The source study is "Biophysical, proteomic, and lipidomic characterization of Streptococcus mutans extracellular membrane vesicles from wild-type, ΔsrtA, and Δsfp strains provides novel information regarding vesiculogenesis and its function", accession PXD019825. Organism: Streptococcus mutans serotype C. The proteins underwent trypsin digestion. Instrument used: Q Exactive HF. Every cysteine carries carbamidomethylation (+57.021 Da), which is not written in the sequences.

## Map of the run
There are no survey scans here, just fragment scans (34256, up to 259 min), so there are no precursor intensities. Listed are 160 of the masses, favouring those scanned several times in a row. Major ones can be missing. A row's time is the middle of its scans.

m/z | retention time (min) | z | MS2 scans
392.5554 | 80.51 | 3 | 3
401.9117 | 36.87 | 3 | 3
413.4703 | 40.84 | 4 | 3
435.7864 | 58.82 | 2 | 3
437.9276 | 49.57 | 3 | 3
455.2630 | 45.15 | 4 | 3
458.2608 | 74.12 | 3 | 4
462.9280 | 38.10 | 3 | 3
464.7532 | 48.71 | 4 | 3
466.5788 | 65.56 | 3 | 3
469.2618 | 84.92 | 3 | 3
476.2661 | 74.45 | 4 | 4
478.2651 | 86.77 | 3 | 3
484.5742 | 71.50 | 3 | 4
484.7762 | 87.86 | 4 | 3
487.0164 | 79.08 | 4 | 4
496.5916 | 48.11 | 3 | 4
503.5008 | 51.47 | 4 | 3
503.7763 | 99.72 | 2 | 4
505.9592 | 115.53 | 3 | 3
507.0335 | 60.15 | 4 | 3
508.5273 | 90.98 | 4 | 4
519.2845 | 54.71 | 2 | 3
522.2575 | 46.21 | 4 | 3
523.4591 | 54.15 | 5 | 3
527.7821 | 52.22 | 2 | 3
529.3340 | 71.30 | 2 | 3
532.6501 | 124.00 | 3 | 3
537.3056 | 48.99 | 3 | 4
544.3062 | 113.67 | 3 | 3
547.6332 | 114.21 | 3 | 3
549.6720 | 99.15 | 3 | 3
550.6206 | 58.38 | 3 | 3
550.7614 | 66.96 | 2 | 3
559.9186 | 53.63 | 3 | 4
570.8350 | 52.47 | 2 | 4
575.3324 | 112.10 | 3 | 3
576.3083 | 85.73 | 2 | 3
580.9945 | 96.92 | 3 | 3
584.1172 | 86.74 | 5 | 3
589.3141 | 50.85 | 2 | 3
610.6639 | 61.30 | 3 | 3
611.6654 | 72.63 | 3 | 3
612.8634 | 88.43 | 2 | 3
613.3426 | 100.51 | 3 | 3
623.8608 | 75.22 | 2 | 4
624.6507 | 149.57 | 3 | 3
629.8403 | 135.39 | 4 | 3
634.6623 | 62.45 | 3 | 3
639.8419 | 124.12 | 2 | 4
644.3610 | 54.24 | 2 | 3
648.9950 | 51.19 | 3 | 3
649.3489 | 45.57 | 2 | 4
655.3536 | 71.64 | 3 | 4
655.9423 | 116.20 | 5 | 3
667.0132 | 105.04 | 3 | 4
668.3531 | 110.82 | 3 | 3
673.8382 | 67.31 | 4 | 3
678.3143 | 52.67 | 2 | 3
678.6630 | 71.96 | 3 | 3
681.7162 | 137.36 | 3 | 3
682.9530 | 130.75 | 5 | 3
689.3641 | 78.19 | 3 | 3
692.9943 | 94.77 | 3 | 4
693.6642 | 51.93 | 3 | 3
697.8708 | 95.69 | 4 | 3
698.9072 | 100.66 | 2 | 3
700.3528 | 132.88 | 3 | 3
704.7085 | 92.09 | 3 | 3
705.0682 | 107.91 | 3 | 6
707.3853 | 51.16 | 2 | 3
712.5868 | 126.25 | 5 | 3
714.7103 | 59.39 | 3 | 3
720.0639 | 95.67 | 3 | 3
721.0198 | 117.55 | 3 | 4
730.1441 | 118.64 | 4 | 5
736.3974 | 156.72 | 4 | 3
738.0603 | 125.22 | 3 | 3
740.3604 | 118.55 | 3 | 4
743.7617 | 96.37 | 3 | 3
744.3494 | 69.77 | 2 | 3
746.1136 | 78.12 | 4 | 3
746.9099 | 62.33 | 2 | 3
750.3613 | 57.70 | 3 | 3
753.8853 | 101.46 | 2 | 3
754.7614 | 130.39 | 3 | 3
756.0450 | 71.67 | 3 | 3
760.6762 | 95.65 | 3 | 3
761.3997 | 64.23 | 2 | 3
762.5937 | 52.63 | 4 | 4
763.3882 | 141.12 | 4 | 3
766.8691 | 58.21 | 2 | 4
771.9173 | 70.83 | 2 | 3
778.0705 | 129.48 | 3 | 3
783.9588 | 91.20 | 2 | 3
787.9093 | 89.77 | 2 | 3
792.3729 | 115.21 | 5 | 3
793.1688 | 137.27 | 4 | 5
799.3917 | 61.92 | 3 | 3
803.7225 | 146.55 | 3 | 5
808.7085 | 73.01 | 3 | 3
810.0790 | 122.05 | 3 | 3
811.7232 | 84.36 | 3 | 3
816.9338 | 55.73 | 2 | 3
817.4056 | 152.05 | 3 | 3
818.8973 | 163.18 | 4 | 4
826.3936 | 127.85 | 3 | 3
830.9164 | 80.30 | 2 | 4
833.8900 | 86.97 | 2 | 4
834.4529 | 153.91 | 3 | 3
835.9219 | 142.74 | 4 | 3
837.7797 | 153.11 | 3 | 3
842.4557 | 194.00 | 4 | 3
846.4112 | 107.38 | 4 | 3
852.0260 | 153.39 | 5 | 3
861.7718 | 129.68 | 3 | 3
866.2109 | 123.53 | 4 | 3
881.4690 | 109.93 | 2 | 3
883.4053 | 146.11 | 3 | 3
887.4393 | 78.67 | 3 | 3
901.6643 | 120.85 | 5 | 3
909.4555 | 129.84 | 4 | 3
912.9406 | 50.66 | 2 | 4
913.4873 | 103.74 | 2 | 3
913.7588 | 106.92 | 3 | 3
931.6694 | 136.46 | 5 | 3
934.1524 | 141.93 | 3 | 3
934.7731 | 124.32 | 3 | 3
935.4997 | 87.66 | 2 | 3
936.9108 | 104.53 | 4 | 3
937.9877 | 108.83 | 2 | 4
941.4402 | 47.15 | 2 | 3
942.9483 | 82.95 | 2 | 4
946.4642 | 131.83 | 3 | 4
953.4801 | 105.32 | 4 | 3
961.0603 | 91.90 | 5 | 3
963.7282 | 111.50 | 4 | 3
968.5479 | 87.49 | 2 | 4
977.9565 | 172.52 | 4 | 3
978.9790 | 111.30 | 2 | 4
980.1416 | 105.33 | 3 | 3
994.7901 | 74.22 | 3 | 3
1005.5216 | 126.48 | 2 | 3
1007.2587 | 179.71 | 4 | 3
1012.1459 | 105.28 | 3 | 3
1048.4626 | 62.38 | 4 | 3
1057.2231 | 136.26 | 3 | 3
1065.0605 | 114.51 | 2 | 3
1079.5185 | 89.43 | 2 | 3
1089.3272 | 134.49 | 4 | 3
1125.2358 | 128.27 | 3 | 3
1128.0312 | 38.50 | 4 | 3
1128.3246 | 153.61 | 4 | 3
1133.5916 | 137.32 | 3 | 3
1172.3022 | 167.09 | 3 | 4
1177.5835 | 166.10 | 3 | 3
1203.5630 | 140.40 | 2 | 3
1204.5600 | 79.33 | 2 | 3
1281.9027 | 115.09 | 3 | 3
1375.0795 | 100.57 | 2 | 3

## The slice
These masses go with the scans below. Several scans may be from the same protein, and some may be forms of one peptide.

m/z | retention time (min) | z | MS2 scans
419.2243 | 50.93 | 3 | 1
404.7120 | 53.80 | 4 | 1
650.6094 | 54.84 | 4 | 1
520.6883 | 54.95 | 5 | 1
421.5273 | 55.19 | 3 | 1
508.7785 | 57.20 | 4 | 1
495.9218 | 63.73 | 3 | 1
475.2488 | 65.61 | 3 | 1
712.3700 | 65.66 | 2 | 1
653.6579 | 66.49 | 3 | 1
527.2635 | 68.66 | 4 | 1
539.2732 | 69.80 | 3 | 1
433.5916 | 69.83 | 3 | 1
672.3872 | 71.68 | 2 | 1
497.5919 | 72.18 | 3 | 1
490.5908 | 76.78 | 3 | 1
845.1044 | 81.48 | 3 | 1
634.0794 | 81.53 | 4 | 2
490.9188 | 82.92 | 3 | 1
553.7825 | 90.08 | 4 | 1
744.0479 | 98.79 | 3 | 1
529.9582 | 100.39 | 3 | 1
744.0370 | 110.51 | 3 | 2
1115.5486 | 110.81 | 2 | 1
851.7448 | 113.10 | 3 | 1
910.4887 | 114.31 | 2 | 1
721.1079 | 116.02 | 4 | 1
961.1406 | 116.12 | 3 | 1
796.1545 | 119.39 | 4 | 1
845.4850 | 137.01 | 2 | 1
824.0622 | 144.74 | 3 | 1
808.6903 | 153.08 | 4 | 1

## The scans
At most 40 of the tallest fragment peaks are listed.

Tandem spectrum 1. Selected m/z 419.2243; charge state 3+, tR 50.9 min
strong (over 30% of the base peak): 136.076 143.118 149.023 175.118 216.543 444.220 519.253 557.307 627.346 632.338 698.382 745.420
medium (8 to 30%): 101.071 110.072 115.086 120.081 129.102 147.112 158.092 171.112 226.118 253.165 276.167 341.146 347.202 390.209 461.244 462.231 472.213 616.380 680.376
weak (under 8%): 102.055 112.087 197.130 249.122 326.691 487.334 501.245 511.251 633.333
Assigned peaks:
- 175.12: y1
- 276.17: y2
- 390.21: y3
- 519.25: y4
- 632.34: y5
- 745.42: y6
- 171.11: b2
- 511.25: b5
- 158.09: y1-NH3
- 501.25: y4-H2O
- 143.12: a2
- 341.15: internal DPQ
- 101.07: Imm-Q
- 102.06: Imm-E
- 112.09: Imm-R-NH3
Call: GIDPQIIENTR
How sure: confident
Other contenders: none in contention

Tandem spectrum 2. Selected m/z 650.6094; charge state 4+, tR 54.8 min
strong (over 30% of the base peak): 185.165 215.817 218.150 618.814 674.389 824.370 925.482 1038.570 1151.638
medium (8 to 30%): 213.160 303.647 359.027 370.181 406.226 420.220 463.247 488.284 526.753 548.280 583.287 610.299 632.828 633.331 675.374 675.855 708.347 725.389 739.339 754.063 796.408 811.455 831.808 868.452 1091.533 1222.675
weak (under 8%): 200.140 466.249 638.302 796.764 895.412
Assigned peaks:
- 218.15: y2
- 488.28: y5
- 674.39: y7
- 406.23: y8²⁺
- 868.45: y9
- 925.48: y10
- 463.25: y10²⁺
- 1038.57: y11
- 1151.64: y12
- 1222.68: y13
- 213.16: b2
- 632.83: b11²⁺
- 200.14: y2-H2O
- 466.25: b8-NH3²⁺
- 185.17: a2
- 633.33: b11²⁺ isotope
Call: IVKDNQIHMANLAIIGGHSVNGVAK
How sure: confident
Other contenders: none in contention

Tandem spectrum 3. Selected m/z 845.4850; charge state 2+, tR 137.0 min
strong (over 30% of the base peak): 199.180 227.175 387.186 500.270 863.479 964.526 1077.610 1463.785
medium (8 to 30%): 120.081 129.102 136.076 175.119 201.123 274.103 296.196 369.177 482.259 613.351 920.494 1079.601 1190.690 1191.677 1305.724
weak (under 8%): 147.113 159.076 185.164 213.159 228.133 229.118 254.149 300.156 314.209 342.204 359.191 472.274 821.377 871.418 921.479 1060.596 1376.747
Assigned peaks:
- 175.12: y1
- 863.48: y7
- 964.53: y8
- 1077.61: y9
- 1190.69: y10
- 1305.72: y11
- 1376.75: y12
- 1463.79: y13
- 227.18: b2
- 314.21: b3
- 500.27: b5
- 613.35: b6
- 1060.60: y9-NH3
- 296.20: b3-H2O
- 482.26: b5-H2O
- 199.18: a2
- 472.27: a5
- 159.08: internal SA
- 201.12: internal LS
- 229.12: internal DI
- 274.10: internal SAD
- 300.16: internal ADI
- 342.20: internal DIL
- 387.19: internal LSAD
- 136.08: Imm-Y
Call: ILSADILTPILAYMR
How sure: confident
Other contenders: none in contention

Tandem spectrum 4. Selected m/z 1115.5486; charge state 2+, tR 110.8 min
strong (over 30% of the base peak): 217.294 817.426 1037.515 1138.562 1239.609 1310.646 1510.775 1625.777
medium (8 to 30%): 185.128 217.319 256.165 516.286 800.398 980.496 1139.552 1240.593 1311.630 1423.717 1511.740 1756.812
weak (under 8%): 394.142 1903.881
Assigned peaks:
- 516.29: y5
- 817.43: y8
- 980.50: y9
- 1037.52: y10
- 1138.56: y11
- 1239.61: y12
- 1310.65: y13
- 1423.72: y14
- 1510.78: y15
- 1625.78: y16
- 1756.81: y17
- 1903.88: y18
- 185.13: b2
- 256.17: b3
- 800.40: y8-NH3
- 394.14: internal FMD
Call: LAAAFMDSLATTGYPGFGNGLR
How sure: confident
Other contenders: none in contention

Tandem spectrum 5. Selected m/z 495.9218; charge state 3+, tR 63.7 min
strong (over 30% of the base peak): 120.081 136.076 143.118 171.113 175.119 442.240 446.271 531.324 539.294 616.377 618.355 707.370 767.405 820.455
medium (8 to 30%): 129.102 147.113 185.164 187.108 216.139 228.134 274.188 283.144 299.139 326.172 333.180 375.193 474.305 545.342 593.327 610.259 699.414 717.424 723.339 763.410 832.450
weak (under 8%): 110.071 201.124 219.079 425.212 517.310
Assigned peaks:
- 175.12: y1
- 446.27: y4
- 545.34: y5
- 616.38: y6
- 763.41: y7
- 610.26: b5
- 723.34: b6
- 699.41: y7-CH4SO
- 283.14: a2
- 228.13: internal AVG
- 120.08: Imm-F
- 136.08: Imm-Y
Call: YFQNGIM(ox)AVGLTR
How sure: confident
Other contenders: none in contention

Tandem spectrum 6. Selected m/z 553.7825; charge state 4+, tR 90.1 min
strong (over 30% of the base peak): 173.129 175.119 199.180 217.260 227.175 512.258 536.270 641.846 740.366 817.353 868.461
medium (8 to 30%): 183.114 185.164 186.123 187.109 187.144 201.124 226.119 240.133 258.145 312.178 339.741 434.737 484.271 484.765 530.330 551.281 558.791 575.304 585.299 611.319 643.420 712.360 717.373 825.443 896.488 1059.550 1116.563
Assigned peaks:
- 175.12: y1
- 312.18: y2
- 512.26: y4
- 611.32: y5
- 740.37: y6
- 868.46: y7
- 434.74: y7²⁺
- 484.27: y8²⁺
- 585.30: y10²⁺
- 641.85: y11²⁺
- 817.35: b7
- 226.12: b2-H2O
Call: DKDLSEELLSDVKEVAEHR
How sure: confident
Other contenders: none in contention
Probably co-isolated: LIFGIGYALHDAIEK, 3+, precursor 553.97. Ions: b2 227.18, y5 575.30, y6 712.36, y7 825.44, y8 896.49, y9 1059.55, y10 1116.56

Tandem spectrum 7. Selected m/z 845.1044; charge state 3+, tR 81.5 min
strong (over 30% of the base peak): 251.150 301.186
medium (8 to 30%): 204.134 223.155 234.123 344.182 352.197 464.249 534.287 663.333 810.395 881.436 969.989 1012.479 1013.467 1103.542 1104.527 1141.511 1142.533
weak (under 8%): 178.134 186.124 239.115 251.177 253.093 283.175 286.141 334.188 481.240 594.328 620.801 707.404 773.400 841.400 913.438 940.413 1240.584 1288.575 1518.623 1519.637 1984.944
Assigned peaks:
- 204.13: y2
- 301.19: y3
- 464.25: y4
- 1103.54: y9
- 1240.58: y10
- 620.80: y10²⁺
- 251.15: b2
- 352.20: b3
- 481.24: b4
- 594.33: b5
- 707.40: b6
- 773.40: b13²⁺
- 186.12: y2-H2O
- 283.18: y3-H2O
- 334.19: b3-H2O
- 969.99: b16-H2O²⁺
- 223.16: a2
- 239.12: internal HT
- 253.09: internal HD
- 344.18: internal TEL
Call: LHTELLKEDTLHDFYTLYPGK
How sure: confident
Other contenders: none in contention

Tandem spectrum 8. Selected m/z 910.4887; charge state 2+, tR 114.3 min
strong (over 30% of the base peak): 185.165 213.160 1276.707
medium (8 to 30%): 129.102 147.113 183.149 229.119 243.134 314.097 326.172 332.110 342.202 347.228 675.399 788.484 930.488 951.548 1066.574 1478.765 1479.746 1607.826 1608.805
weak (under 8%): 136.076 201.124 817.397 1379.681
Assigned peaks:
- 147.11: y1
- 347.23: y3
- 675.40: y6
- 788.48: y7
- 951.55: y8
- 1066.57: y9
- 1276.71: y11
- 1478.77: y13
- 1607.83: y14
- 213.16: b2
- 342.20: b3
- 129.10: y1-H2O
- 185.17: a2
- 201.12: internal LS
- 229.12: internal LD
- 243.13: internal IE
- 314.10: internal ESD-H2O
- 326.17: internal DPL
- 332.11: internal ESD
- 136.08: Imm-Y
Call: VIESDPLDYLSQITVK
How sure: confident
Other contenders: none in contention

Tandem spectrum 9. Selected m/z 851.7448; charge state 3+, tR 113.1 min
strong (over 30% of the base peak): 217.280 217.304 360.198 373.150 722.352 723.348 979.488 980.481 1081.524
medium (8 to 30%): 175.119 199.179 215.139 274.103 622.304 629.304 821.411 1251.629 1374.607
Assigned peaks:
- 175.12: y1
- 360.20: y3
- 723.35: y6
- 980.48: y9
- 1081.52: y10
- 1251.63: y12
- 373.15: b3
Call: GEWFLFDHNGVAVTGTVTFN(deam)GQR
How sure: probable
Other contenders: none in contention

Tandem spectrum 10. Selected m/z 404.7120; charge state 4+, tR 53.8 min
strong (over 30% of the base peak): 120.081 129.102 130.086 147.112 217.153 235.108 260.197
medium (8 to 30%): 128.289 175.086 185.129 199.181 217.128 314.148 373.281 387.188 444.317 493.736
Assigned peaks:
- 147.11: y1
- 260.20: y2
- 373.28: y3
- 493.74: b8²⁺
- 129.10: y1-H2O
- 130.09: y1-NH3
- 235.11: a2
- 120.08: Imm-F
Call: DFKDTLHEEQLIK
How sure: probable
Other contenders: none in contention

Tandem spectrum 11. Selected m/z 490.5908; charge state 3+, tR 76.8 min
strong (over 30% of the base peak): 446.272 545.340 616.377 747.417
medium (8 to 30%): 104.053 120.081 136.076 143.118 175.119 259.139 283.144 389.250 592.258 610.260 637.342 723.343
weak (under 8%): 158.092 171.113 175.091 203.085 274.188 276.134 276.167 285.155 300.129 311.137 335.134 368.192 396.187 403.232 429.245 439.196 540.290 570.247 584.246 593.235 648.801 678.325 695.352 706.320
Compared with scan 5, the neutral mass is about 15.99 Da lighter. The peaks in common include scan 5's b5, b6, y1, y4, y5 and y6. Moved by the same mass: that scan's y7 to 747.42.
Assigned peaks:
- 175.12: y1
- 276.17: y2
- 389.25: y3
- 446.27: y4
- 545.34: y5
- 616.38: y6
- 747.42: y7
- 311.14: b2
- 439.20: b3
- 610.26: b5
- 723.34: b6
- 158.09: y1-NH3
- 259.14: y2-NH3
- 429.25: y4-NH3
- 593.24: b5-NH3
- 706.32: b6-NH3
- 283.14: a2
- 695.35: a6
- 143.12: internal GI-CO
- 171.11: internal GI
- 175.09: internal MA-CO
- 203.09: internal MA
- 276.13: internal FQ
- 285.16: internal NGI
- 300.13: internal QNG
- 104.05: Imm-M
- 120.08: Imm-F
- 136.08: Imm-Y
Call: YFQNGIMAVGLTR
How sure: confident
Other contenders: none in contention

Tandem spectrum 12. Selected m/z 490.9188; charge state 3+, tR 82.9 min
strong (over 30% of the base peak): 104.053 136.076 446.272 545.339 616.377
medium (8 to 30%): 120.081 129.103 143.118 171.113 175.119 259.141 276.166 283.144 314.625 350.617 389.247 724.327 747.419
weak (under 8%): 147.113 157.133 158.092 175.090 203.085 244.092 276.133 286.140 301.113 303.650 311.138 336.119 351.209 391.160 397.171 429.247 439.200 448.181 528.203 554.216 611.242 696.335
Compared with scan 11, this peptide measures about 0.98 Da heavier. The peaks in common include scan 11's b3, y1, y2, y3, y4, y5, y6 and y7. Moved by the same mass: that scan's b5 to 611.24, b6 to 724.33.
Assigned peaks:
- 175.12: y1
- 276.17: y2
- 389.25: y3
- 446.27: y4
- 545.34: y5
- 616.38: y6
- 747.42: y7
- 311.14: b2
- 439.20: b3
- 554.22: b4
- 611.24: b5
- 724.33: b6
- 158.09: y1-NH3
- 259.14: y2-NH3
- 429.25: y4-NH3
- 283.14: a2
- 696.34: a6
- 143.12: internal GI-CO
- 171.11: internal GI
- 175.09: internal MA-CO
- 203.09: internal MA
- 244.09: internal QN(deam)
- 276.13: internal FQ
- 286.14: internal N(deam)GI
- 301.11: internal QN(deam)G
- 391.16: internal FQN(deam)
- 448.18: internal FQN(deam)G
- 104.05: Imm-M
- 120.08: Imm-F
- 136.08: Imm-Y
Call: YFQN(deam)GIMAVGLTR
How sure: probable
Other contenders: none in contention

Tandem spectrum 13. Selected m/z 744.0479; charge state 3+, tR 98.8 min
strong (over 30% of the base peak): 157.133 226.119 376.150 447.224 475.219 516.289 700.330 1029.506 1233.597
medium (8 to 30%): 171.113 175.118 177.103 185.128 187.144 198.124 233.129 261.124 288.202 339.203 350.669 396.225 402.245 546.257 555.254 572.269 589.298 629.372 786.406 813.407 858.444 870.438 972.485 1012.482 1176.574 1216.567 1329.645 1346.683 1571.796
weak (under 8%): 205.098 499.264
Assigned peaks:
- 175.12: y1
- 288.20: y2
- 402.25: y3
- 516.29: y4
- 629.37: y5
- 858.44: y7
- 972.49: y8
- 1029.51: y9
- 1176.57: y10
- 1233.60: y11
- 1346.68: y12
- 1571.80: y14
- 786.41: y14²⁺
- 185.13: b2
- 499.26: y4-NH3
- 1012.48: y9-NH3
- 1216.57: y11-NH3
- 1329.65: y12-NH3
- 157.13: a2
- 171.11: internal IG
- 177.10: internal GF-CO
- 198.12: internal PQ-CO
- 205.10: internal GF
- 226.12: internal PQ
- 233.13: internal PY-CO
- 261.12: internal PY
- 339.20: internal PQI
- 376.15: internal PYD
- 396.23: internal PQIG
- 475.22: internal PYDV
- 572.27: internal PYDVP
- 700.33: internal PYDVPQ
Call: AIPYDVPQIGFGNDNINNLR
How sure: confident
Other contenders: none in contention

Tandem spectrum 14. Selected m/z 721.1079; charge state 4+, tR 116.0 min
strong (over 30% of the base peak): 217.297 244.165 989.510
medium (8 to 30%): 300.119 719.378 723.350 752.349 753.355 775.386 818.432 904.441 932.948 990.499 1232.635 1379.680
Assigned peaks:
- 719.38: y5
- 818.43: y6
- 989.51: y8
- 1232.64: y11
- 1379.68: y12
- 932.95: y16²⁺
- 775.39: b7
- 904.44: b8
- 300.12: internal PDS
Call: IVDGYQVELPDSWFGSVGNVWETRK
How sure: probable
Other contenders: none in contention

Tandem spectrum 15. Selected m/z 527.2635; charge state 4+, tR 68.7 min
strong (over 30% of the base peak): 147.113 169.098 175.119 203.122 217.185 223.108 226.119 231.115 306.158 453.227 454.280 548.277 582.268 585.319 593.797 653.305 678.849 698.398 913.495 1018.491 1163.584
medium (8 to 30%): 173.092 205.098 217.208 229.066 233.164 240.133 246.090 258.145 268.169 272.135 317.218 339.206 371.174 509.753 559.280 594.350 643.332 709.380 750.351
Assigned peaks:
- 175.12: y1
- 306.16: y2
- 453.23: y3
- 582.27: y4
- 653.31: y5
- 750.35: y6
- 1018.49: b9
- 509.75: b9²⁺
- 593.80: b11²⁺
- 643.33: b12²⁺
- 678.85: b13²⁺
- 240.13: internal APA
Call: ISVHIN(deam)DTHPAVAPAEFMR
How sure: probable
Other contenders: none in contention

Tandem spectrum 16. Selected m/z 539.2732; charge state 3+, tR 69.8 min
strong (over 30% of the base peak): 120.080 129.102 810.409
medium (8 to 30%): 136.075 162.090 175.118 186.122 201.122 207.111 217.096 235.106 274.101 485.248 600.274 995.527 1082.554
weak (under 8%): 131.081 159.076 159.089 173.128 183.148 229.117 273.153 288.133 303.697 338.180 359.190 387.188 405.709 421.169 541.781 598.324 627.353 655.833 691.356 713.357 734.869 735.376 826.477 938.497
Assigned peaks:
- 175.12: y1
- 338.18: y2
- 485.25: y3
- 600.27: y4
- 713.36: y5
- 810.41: y6
- 405.71: y6²⁺
- 938.50: y7
- 995.53: y8
- 1082.55: y9
- 541.78: y9²⁺
- 598.32: y10²⁺
- 655.83: y11²⁺
- 691.36: y12²⁺
- 734.87: y13²⁺
- 235.11: b2
- 421.17: b4
- 217.10: b2-H2O
- 288.13: b3-H2O
- 207.11: a2
- 131.08: internal SA-CO
- 159.08: internal SA
- 173.13: internal IS-CO
- 186.12: internal GK
- 201.12: internal IS
- 229.12: internal DI
- 273.15: internal SGK
- 274.10: internal SAD
- 387.19: internal SADI
- 120.08: Imm-F
- 136.08: Imm-Y
- 735.38: y13²⁺ isotope
Call: FSADISGKPLDFYR
How sure: confident
Other contenders: none in contention

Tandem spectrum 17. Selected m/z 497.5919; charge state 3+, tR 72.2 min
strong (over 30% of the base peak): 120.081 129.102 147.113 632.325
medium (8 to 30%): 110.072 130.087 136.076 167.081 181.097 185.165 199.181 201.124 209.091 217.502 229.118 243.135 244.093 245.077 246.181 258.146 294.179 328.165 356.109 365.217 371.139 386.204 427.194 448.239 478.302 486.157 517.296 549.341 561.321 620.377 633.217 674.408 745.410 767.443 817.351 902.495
Assigned peaks:
- 147.11: y1
- 246.18: y2
- 448.24: y4
- 561.32: y5
- 674.41: y6
- 817.35: b7
- 129.10: y1-H2O
- 130.09: y1-NH3
Call: DKDLSEELLSDVK
How sure: probable
Other contenders: none in contention
Probably co-isolated: EMQDELLDLQEK, 3+, precursor 497.57. Ions: y4 517.30, y5 632.33, b5 633.22, y6 745.41

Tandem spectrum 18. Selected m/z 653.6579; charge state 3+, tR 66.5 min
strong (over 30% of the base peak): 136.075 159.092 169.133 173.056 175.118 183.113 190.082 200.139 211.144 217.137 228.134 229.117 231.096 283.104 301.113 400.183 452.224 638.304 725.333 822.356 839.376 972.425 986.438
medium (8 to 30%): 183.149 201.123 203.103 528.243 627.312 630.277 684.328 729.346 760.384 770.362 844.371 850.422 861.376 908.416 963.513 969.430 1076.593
Assigned peaks: none
Call: not identified

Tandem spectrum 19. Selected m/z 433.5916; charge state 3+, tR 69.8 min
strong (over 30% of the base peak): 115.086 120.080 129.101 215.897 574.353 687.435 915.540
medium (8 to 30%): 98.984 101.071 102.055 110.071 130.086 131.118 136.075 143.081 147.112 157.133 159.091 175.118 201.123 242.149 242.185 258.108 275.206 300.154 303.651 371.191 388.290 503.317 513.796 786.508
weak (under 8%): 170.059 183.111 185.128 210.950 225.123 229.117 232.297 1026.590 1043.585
Assigned peaks:
- 147.11: y1
- 275.21: y2
- 388.29: y3
- 503.32: y4
- 574.35: y5
- 687.44: y6
- 786.51: y7
- 915.54: y8
- 143.08: b2
- 129.10: y1-H2O
- 130.09: y1-NH3
- 513.80: y9-NH3²⁺
- 115.09: a2
- 300.15: internal LAD
- 371.19: internal LQE
- 101.07: Imm-Q
- 102.06: Imm-E
Call: AALQEVLADLKK
How sure: probable
Other contenders: none in contention

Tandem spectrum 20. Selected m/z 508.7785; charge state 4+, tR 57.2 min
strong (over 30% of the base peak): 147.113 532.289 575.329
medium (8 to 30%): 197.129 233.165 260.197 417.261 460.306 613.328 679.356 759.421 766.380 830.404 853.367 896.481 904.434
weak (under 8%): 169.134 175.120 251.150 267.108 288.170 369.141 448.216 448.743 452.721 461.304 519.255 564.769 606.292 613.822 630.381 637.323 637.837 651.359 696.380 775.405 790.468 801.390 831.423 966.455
Assigned peaks:
- 147.11: y1
- 260.20: y2
- 630.38: y5
- 759.42: y6
- 896.48: y7
- 448.74: y7²⁺
- 613.33: y10²⁺
- 417.26: b3
- 532.29: b4
- 679.36: b5
- 766.38: b12²⁺
- 830.40: b13²⁺
- 233.17: a2
- 651.36: a5
- 251.15: internal LH
- 267.11: internal HE
Call: FIRDFKDTLHEEQLIK
How sure: confident
Other contenders: none in contention

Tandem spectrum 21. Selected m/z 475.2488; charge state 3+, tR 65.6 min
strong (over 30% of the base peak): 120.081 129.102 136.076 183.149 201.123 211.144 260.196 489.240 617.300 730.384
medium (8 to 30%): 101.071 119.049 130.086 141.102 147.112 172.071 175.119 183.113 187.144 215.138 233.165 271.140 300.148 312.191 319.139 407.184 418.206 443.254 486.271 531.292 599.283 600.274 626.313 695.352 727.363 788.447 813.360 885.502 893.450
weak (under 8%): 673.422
Assigned peaks:
- 175.12: y1
- 418.21: y3
- 489.24: y4
- 617.30: y5
- 730.38: y6
- 893.45: y7
- 531.29: b5
- 599.28: y5-H2O
- 600.27: y5-NH3
- 300.15: y5-H2O²⁺
- 233.17: a2
- 172.07: internal GN
- 271.14: internal GNV
- 319.14: internal FGN
- 101.07: Imm-Q
- 120.08: Imm-F
- 136.08: Imm-Y
Call: LFGNVYLQANER
How sure: confident
Other contenders: none in contention

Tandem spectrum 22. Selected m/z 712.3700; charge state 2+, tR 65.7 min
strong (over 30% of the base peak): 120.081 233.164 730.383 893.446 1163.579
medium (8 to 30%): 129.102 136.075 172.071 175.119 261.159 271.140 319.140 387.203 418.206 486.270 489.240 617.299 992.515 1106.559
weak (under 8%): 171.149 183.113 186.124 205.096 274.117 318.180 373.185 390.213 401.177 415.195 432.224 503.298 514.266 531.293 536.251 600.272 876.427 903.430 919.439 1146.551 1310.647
Same neutral mass as scan 21, at another charge and at about the same time. The peaks in common include that scan's b5, y1, y3, y4, y5, y6 and y7.
Assigned peaks:
- 175.12: y1
- 418.21: y3
- 489.24: y4
- 617.30: y5
- 730.38: y6
- 893.45: y7
- 992.52: y8
- 1106.56: y9
- 1163.58: y10
- 1310.65: y11
- 261.16: b2
- 318.18: b3
- 432.22: b4
- 531.29: b5
- 401.18: y3-NH3
- 600.27: y5-NH3
- 876.43: y7-NH3
- 1146.55: y10-NH3
- 415.20: b4-NH3
- 514.27: b5-NH3
- 233.16: a2
- 503.30: a5
- 172.07: internal GN
- 205.10: internal FG
- 271.14: internal GNV
- 319.14: internal FGN
- 120.08: Imm-F
- 136.08: Imm-Y
Call: LFGNVYLQANER
How sure: confident
Other contenders: none in contention

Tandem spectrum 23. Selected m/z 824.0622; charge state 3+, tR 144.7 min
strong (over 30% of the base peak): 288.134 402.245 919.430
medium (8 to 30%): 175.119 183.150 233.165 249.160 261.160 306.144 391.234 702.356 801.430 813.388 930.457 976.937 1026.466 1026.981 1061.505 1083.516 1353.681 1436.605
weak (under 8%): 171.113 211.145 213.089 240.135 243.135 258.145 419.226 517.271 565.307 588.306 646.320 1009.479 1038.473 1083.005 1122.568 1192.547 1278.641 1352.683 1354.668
Assigned peaks:
- 175.12: y1
- 402.25: y4
- 517.27: y5
- 588.31: y6
- 702.36: y7
- 801.43: y8
- 930.46: y9
- 1061.51: y10
- 1192.55: y11
- 919.43: y17²⁺
- 976.94: y18²⁺
- 1026.47: y19²⁺
- 1083.01: y20²⁺
- 306.14: b3
- 419.23: b4
- 1278.64: b12
- 288.13: b3-H2O
- 391.23: a4
- 171.11: internal GI
- 233.17: internal FI-CO
- 261.16: internal FI
- 1083.52: y20²⁺ isotope
Call: GTFIVDPDGIIQMMEVNADGIGR and a sodium ion in place of a proton (+21.982 Da), position not fixed by the fragments
How sure: probable
Other contenders: none in contention

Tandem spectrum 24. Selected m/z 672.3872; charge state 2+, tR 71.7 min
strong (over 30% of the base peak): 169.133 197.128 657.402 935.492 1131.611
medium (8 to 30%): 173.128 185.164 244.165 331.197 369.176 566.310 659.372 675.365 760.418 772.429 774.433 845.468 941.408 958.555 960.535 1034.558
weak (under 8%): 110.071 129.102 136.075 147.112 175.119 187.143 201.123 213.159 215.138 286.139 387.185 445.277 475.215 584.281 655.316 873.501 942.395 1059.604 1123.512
Assigned peaks:
- 175.12: y1
- 657.40: y6
- 772.43: y7
- 935.49: y8
- 1034.56: y9
- 1131.61: y10
- 566.31: y10²⁺
- 213.16: b2
- 185.16: a2
- 169.13: internal VP-CO
- 197.13: internal VP
- 475.22: internal PVYD
- 136.08: Imm-Y
Call: IVPVYDGAQILR
How sure: confident
Other contenders: none in contention
Probably co-isolated: LDFAHANDGISLTTQVSPK, 3+, precursor 672.01. Ions: y1 147.11, y2 244.17, y3 331.20, b5 584.28, b6 655.32, y6 659.37, y7 760.42, y8 873.50, b9 941.41, y9 960.54

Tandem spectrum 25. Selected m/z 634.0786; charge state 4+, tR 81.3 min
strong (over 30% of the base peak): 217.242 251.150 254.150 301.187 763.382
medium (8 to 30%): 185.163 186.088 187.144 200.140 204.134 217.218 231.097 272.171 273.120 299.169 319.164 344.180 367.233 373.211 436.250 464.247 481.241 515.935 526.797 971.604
Same neutral mass as scan 7, at another charge and at about the same time. Shared peaks include that scan's b2, b4, y2, y3 and y4.
Assigned peaks:
- 204.13: y2
- 301.19: y3
- 464.25: y4
- 251.15: b2
- 481.24: b4
- 515.94: b13³⁺
- 344.18: internal TEL
Call: LHTELLKEDTLHDFYTLYPGK
How sure: probable
Other contenders: none in contention

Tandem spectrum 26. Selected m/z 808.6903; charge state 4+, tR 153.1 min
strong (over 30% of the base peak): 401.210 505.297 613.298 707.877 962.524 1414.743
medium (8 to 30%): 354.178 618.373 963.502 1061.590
Assigned peaks:
- 505.30: y5
- 618.37: y6
- 962.52: y9
- 1061.59: y10
- 1414.74: y14
- 707.88: y14²⁺
- 354.18: internal PAAN
Call: VVFLENYNVSLAELIIPAANVSEQISLASK
How sure: possible
Other contenders: none in contention

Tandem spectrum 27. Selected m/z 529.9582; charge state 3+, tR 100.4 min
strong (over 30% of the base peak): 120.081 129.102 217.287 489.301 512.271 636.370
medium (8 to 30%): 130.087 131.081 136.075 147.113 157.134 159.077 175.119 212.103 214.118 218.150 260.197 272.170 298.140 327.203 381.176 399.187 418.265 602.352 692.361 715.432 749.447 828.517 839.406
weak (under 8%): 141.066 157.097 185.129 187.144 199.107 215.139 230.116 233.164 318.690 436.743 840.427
Assigned peaks:
- 147.11: y1
- 218.15: y2
- 418.27: y4
- 489.30: y5
- 636.37: y6
- 318.69: y6²⁺
- 749.45: y7
- 512.27: b5
- 839.41: b8
- 129.10: y1-H2O
- 130.09: y1-NH3
- 692.36: b7-H2O
- 131.08: internal AS-CO
- 141.07: internal AS-H2O
- 157.13: internal LA-CO
- 159.08: internal AS
- 185.13: internal LA
- 199.11: internal TP
- 298.14: internal PEA
- 399.19: internal PEAT
- 120.08: Imm-F
Call: IPEATPTELFASLAK
How sure: confident
Other contenders: none in contention

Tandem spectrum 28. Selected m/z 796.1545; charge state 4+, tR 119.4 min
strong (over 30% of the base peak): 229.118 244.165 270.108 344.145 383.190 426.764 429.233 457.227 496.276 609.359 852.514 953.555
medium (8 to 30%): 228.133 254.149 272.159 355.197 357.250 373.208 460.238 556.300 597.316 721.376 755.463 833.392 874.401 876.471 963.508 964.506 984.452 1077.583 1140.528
Assigned peaks: none
Call: unassigned

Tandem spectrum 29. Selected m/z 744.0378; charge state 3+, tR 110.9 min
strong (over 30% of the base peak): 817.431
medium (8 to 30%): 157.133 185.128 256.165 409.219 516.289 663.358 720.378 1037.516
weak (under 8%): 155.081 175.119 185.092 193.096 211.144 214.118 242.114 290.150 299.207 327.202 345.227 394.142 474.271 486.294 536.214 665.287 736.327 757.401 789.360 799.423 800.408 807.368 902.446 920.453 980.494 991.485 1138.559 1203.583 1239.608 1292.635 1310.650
The same neutral mass as scan 4, in a different charge state and at about the same time. Recurring here: that scan's b3, y5, y8, y9, y10, y11, y12 and y13.
Assigned peaks:
- 175.12: y1
- 345.23: y3
- 516.29: y5
- 663.36: y6
- 720.38: y7
- 817.43: y8
- 409.22: y8²⁺
- 980.49: y9
- 1037.52: y10
- 1138.56: y11
- 1239.61: y12
- 1310.65: y13
- 185.13: b2
- 256.17: b3
- 327.20: b4
- 474.27: b5
- 807.37: b8
- 920.45: b9
- 991.49: b10
- 800.41: y8-NH3
- 1292.64: y13-H2O
- 789.36: b8-H2O
- 902.45: b9-H2O
- 157.13: a2
- 299.21: a4
- 155.08: internal PG
- 214.12: internal AAA
- 290.15: internal AAF
- 394.14: internal FMD
Call: LAAAFMDSLATTGYPGFGNGLR
How sure: confident
Other contenders: none in contention

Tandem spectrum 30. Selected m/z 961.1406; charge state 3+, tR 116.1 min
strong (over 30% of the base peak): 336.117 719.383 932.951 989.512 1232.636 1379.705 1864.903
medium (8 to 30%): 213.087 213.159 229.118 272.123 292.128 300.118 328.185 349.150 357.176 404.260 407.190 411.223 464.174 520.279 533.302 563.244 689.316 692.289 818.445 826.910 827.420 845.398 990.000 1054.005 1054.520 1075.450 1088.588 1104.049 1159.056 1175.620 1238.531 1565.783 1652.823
Same neutral mass as scan 14, at another charge and at about the same time. The peaks in common include that scan's y5, y6, y8, y11, y12 and y16²⁺.
Assigned peaks:
- 404.26: y3
- 533.30: y4
- 719.38: y5
- 818.45: y6
- 989.51: y8
- 1088.59: y9
- 1175.62: y10
- 1232.64: y11
- 1379.71: y12
- 1565.78: y13
- 1652.82: y14
- 826.91: y14²⁺
- 1864.90: y16
- 932.95: y16²⁺
- 1054.01: y18²⁺
- 213.16: b2
- 328.19: b3
- 1159.06: y20-NH3²⁺
- 213.09: internal PD
- 229.12: internal VE
- 272.12: internal VDG
- 292.13: internal YQ
- 300.12: internal PDS
- 336.12: internal DGY
- 349.15: internal GYQ
- 357.18: internal QVE
- 464.17: internal DGYQ
Call: IVDGYQVELPDSWFGSVGNVWETRK
How sure: confident
Other contenders: none in contention

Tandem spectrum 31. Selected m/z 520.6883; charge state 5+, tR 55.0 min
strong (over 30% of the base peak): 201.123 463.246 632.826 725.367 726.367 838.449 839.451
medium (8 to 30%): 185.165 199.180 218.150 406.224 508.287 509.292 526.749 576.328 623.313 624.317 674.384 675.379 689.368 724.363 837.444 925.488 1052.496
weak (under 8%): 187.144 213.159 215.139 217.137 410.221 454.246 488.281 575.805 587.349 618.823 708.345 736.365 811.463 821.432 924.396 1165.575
Same neutral mass as scan 2, in a different charge state and at about the same time. Recurring here: scan 2's b2, b11²⁺, y2, y5, y7, y8²⁺, y10 and y10²⁺.
Assigned peaks:
- 218.15: y2
- 488.28: y5
- 587.35: y6
- 674.38: y7
- 406.22: y8²⁺
- 925.49: y10
- 463.25: y10²⁺
- 576.33: y12²⁺
- 213.16: b2
- 811.46: b7
- 575.81: b10²⁺
- 632.83: b11²⁺
- 689.37: b12²⁺
- 201.12: y2-NH3
- 624.32: b11-NH3²⁺
- 185.17: a2
Call: IVKDNQIHMANLAIIGGHSVNGVAK
How sure: confident
Other contenders: none in contention
Probably co-isolated: SIITDVYAR, 2+, precursor 519.28. Ions: y4 508.29, y5 623.31, y6 724.36, y7 837.44

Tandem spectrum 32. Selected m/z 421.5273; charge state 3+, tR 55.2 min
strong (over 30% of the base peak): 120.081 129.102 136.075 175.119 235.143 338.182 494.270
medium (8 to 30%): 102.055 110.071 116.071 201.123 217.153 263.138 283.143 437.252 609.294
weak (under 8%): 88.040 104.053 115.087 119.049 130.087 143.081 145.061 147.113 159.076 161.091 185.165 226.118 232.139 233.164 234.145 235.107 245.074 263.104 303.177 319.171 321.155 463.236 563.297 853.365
Assigned peaks:
- 175.12: y1
- 338.18: y2
- 437.25: y3
- 494.27: y4
- 609.29: y5
- 853.37: y7
- 263.14: b2
- 321.16: y2-NH3
- 235.14: a2
- 235.11: internal FD-CO
- 245.07: internal DE
- 263.10: internal FD
- 88.04: Imm-D
- 102.06: Imm-E
- 120.08: Imm-F
- 136.08: Imm-Y
Call: VYFDEN(deam)GVYR
How sure: confident
Other contenders: none in contention

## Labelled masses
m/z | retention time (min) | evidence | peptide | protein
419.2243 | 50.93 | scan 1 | GIDPQIIENTR | Alpha-1,4 glucan phosphorylase (A0AAX1K3M9)
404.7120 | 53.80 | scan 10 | DFKDTLHEEQLIK | Alpha-1,4 glucan phosphorylase (A0AAX1K3M9)
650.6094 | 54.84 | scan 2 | IVKDNQIHMANLAIIGGHSVNGVAK | Alpha-1,4 glucan phosphorylase (A0AAX1K3M9)
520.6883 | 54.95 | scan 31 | IVKDNQIHMANLAIIGGHSVNGVAK | Alpha-1,4 glucan phosphorylase (A0AAX1K3M9)
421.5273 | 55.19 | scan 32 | VYFDEN(deam)GVYR | gtfC
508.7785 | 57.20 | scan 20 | FIRDFKDTLHEEQLIK | Alpha-1,4 glucan phosphorylase (A0AAX1K3M9)
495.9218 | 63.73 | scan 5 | YFQNGIM(ox)AVGLTR | gtfC
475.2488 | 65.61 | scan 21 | LFGNVYLQANER | Alpha-1,4 glucan phosphorylase (A0AAX1K3M9)
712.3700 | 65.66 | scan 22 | LFGNVYLQANER | Alpha-1,4 glucan phosphorylase (A0AAX1K3M9)
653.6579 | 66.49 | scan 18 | unknown | -
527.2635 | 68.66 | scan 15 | ISVHIN(deam)DTHPAVAPAEFMR | Alpha-1,4 glucan phosphorylase (A0AAX1K3M9)
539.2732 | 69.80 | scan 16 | FSADISGKPLDFYR | trpE
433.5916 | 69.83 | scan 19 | AALQEVLADLKK | trpE
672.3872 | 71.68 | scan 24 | IVPVYDGAQILR | Alpha-1,4 glucan phosphorylase (A0AAX1K3M9)
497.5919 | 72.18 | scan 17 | DKDLSEELLSDVK | trpE
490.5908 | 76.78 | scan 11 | YFQNGIMAVGLTR | gtfC
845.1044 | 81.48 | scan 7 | LHTELLKEDTLHDFYTLYPGK | Alpha-1,4 glucan phosphorylase (A0AAX1K3M9)
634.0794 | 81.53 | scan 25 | LHTELLKEDTLHDFYTLYPGK | Alpha-1,4 glucan phosphorylase (A0AAX1K3M9)
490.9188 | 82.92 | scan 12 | YFQN(deam)GIMAVGLTR | gtfC
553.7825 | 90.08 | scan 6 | DKDLSEELLSDVKEVAEHR | trpE
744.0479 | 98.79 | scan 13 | AIPYDVPQIGFGNDNINNLR | Alpha-1,4 glucan phosphorylase (A0AAX1K3M9)
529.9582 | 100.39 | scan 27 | IPEATPTELFASLAK | Alpha-1,4 glucan phosphorylase (A0AAX1K3M9)
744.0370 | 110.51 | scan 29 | LAAAFMDSLATTGYPGFGNGLR | Alpha-1,4 glucan phosphorylase (A0AAX1K3M9)
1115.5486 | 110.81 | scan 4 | LAAAFMDSLATTGYPGFGNGLR | Alpha-1,4 glucan phosphorylase (A0AAX1K3M9)
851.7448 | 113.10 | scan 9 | GEWFLFDHNGVAVTGTVTFN(deam)GQR | gtfC
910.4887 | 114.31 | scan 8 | VIESDPLDYLSQITVK | trpE
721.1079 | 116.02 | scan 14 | IVDGYQVELPDSWFGSVGNVWETRK | Alpha-1,4 glucan phosphorylase (A0AAX1K3M9)
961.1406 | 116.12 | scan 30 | IVDGYQVELPDSWFGSVGNVWETRK | Alpha-1,4 glucan phosphorylase (A0AAX1K3M9)
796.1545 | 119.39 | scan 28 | unknown | -
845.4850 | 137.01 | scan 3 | ILSADILTPILAYMR | trpE
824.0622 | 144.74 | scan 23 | GTFIVDPDGIIQMMEVNADGIGR with a sodium ion in place of a proton (+21.982 Da); the site is not settled | ahpC
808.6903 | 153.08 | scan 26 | VVFLENYNVSLAELIIPAANVSEQISLASK (uncertain) | Alpha-1,4 glucan phosphorylase (A0AAX1K3M9), if the peptide is right

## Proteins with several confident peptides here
- Scans 1, 2, 4, 7, 10, 13, 14, 15, 20, 21, 22, 24, 25, 27, 29, 30 and 31: 12 peptides of Alpha-1,4 glucan phosphorylase (IGS65_001035, A0AAX1K3M9). These scans cover residues 8-38, 120-141, 151-175, 184-195, 198-229, 305-323 and 390-446 of its 798 residues. Scan 26 may belong here too.
- Scans 3, 6, 8, 16, 17 and 19: 6 peptides of Anthranilate synthase component 1 (trpE, A0AAX1K1B5). These scans cover residues 5-19, 64-79, 156-167, 217-230 and 285-303 of its 453 residues.
- Scans 5, 9, 11, 12 and 32: 3 peptides of Glucosyltransferase-SI (gtfC, P13470). These scans cover residues 1191-1203, 1251-1273 and 1404-1413 of its 1455 residues.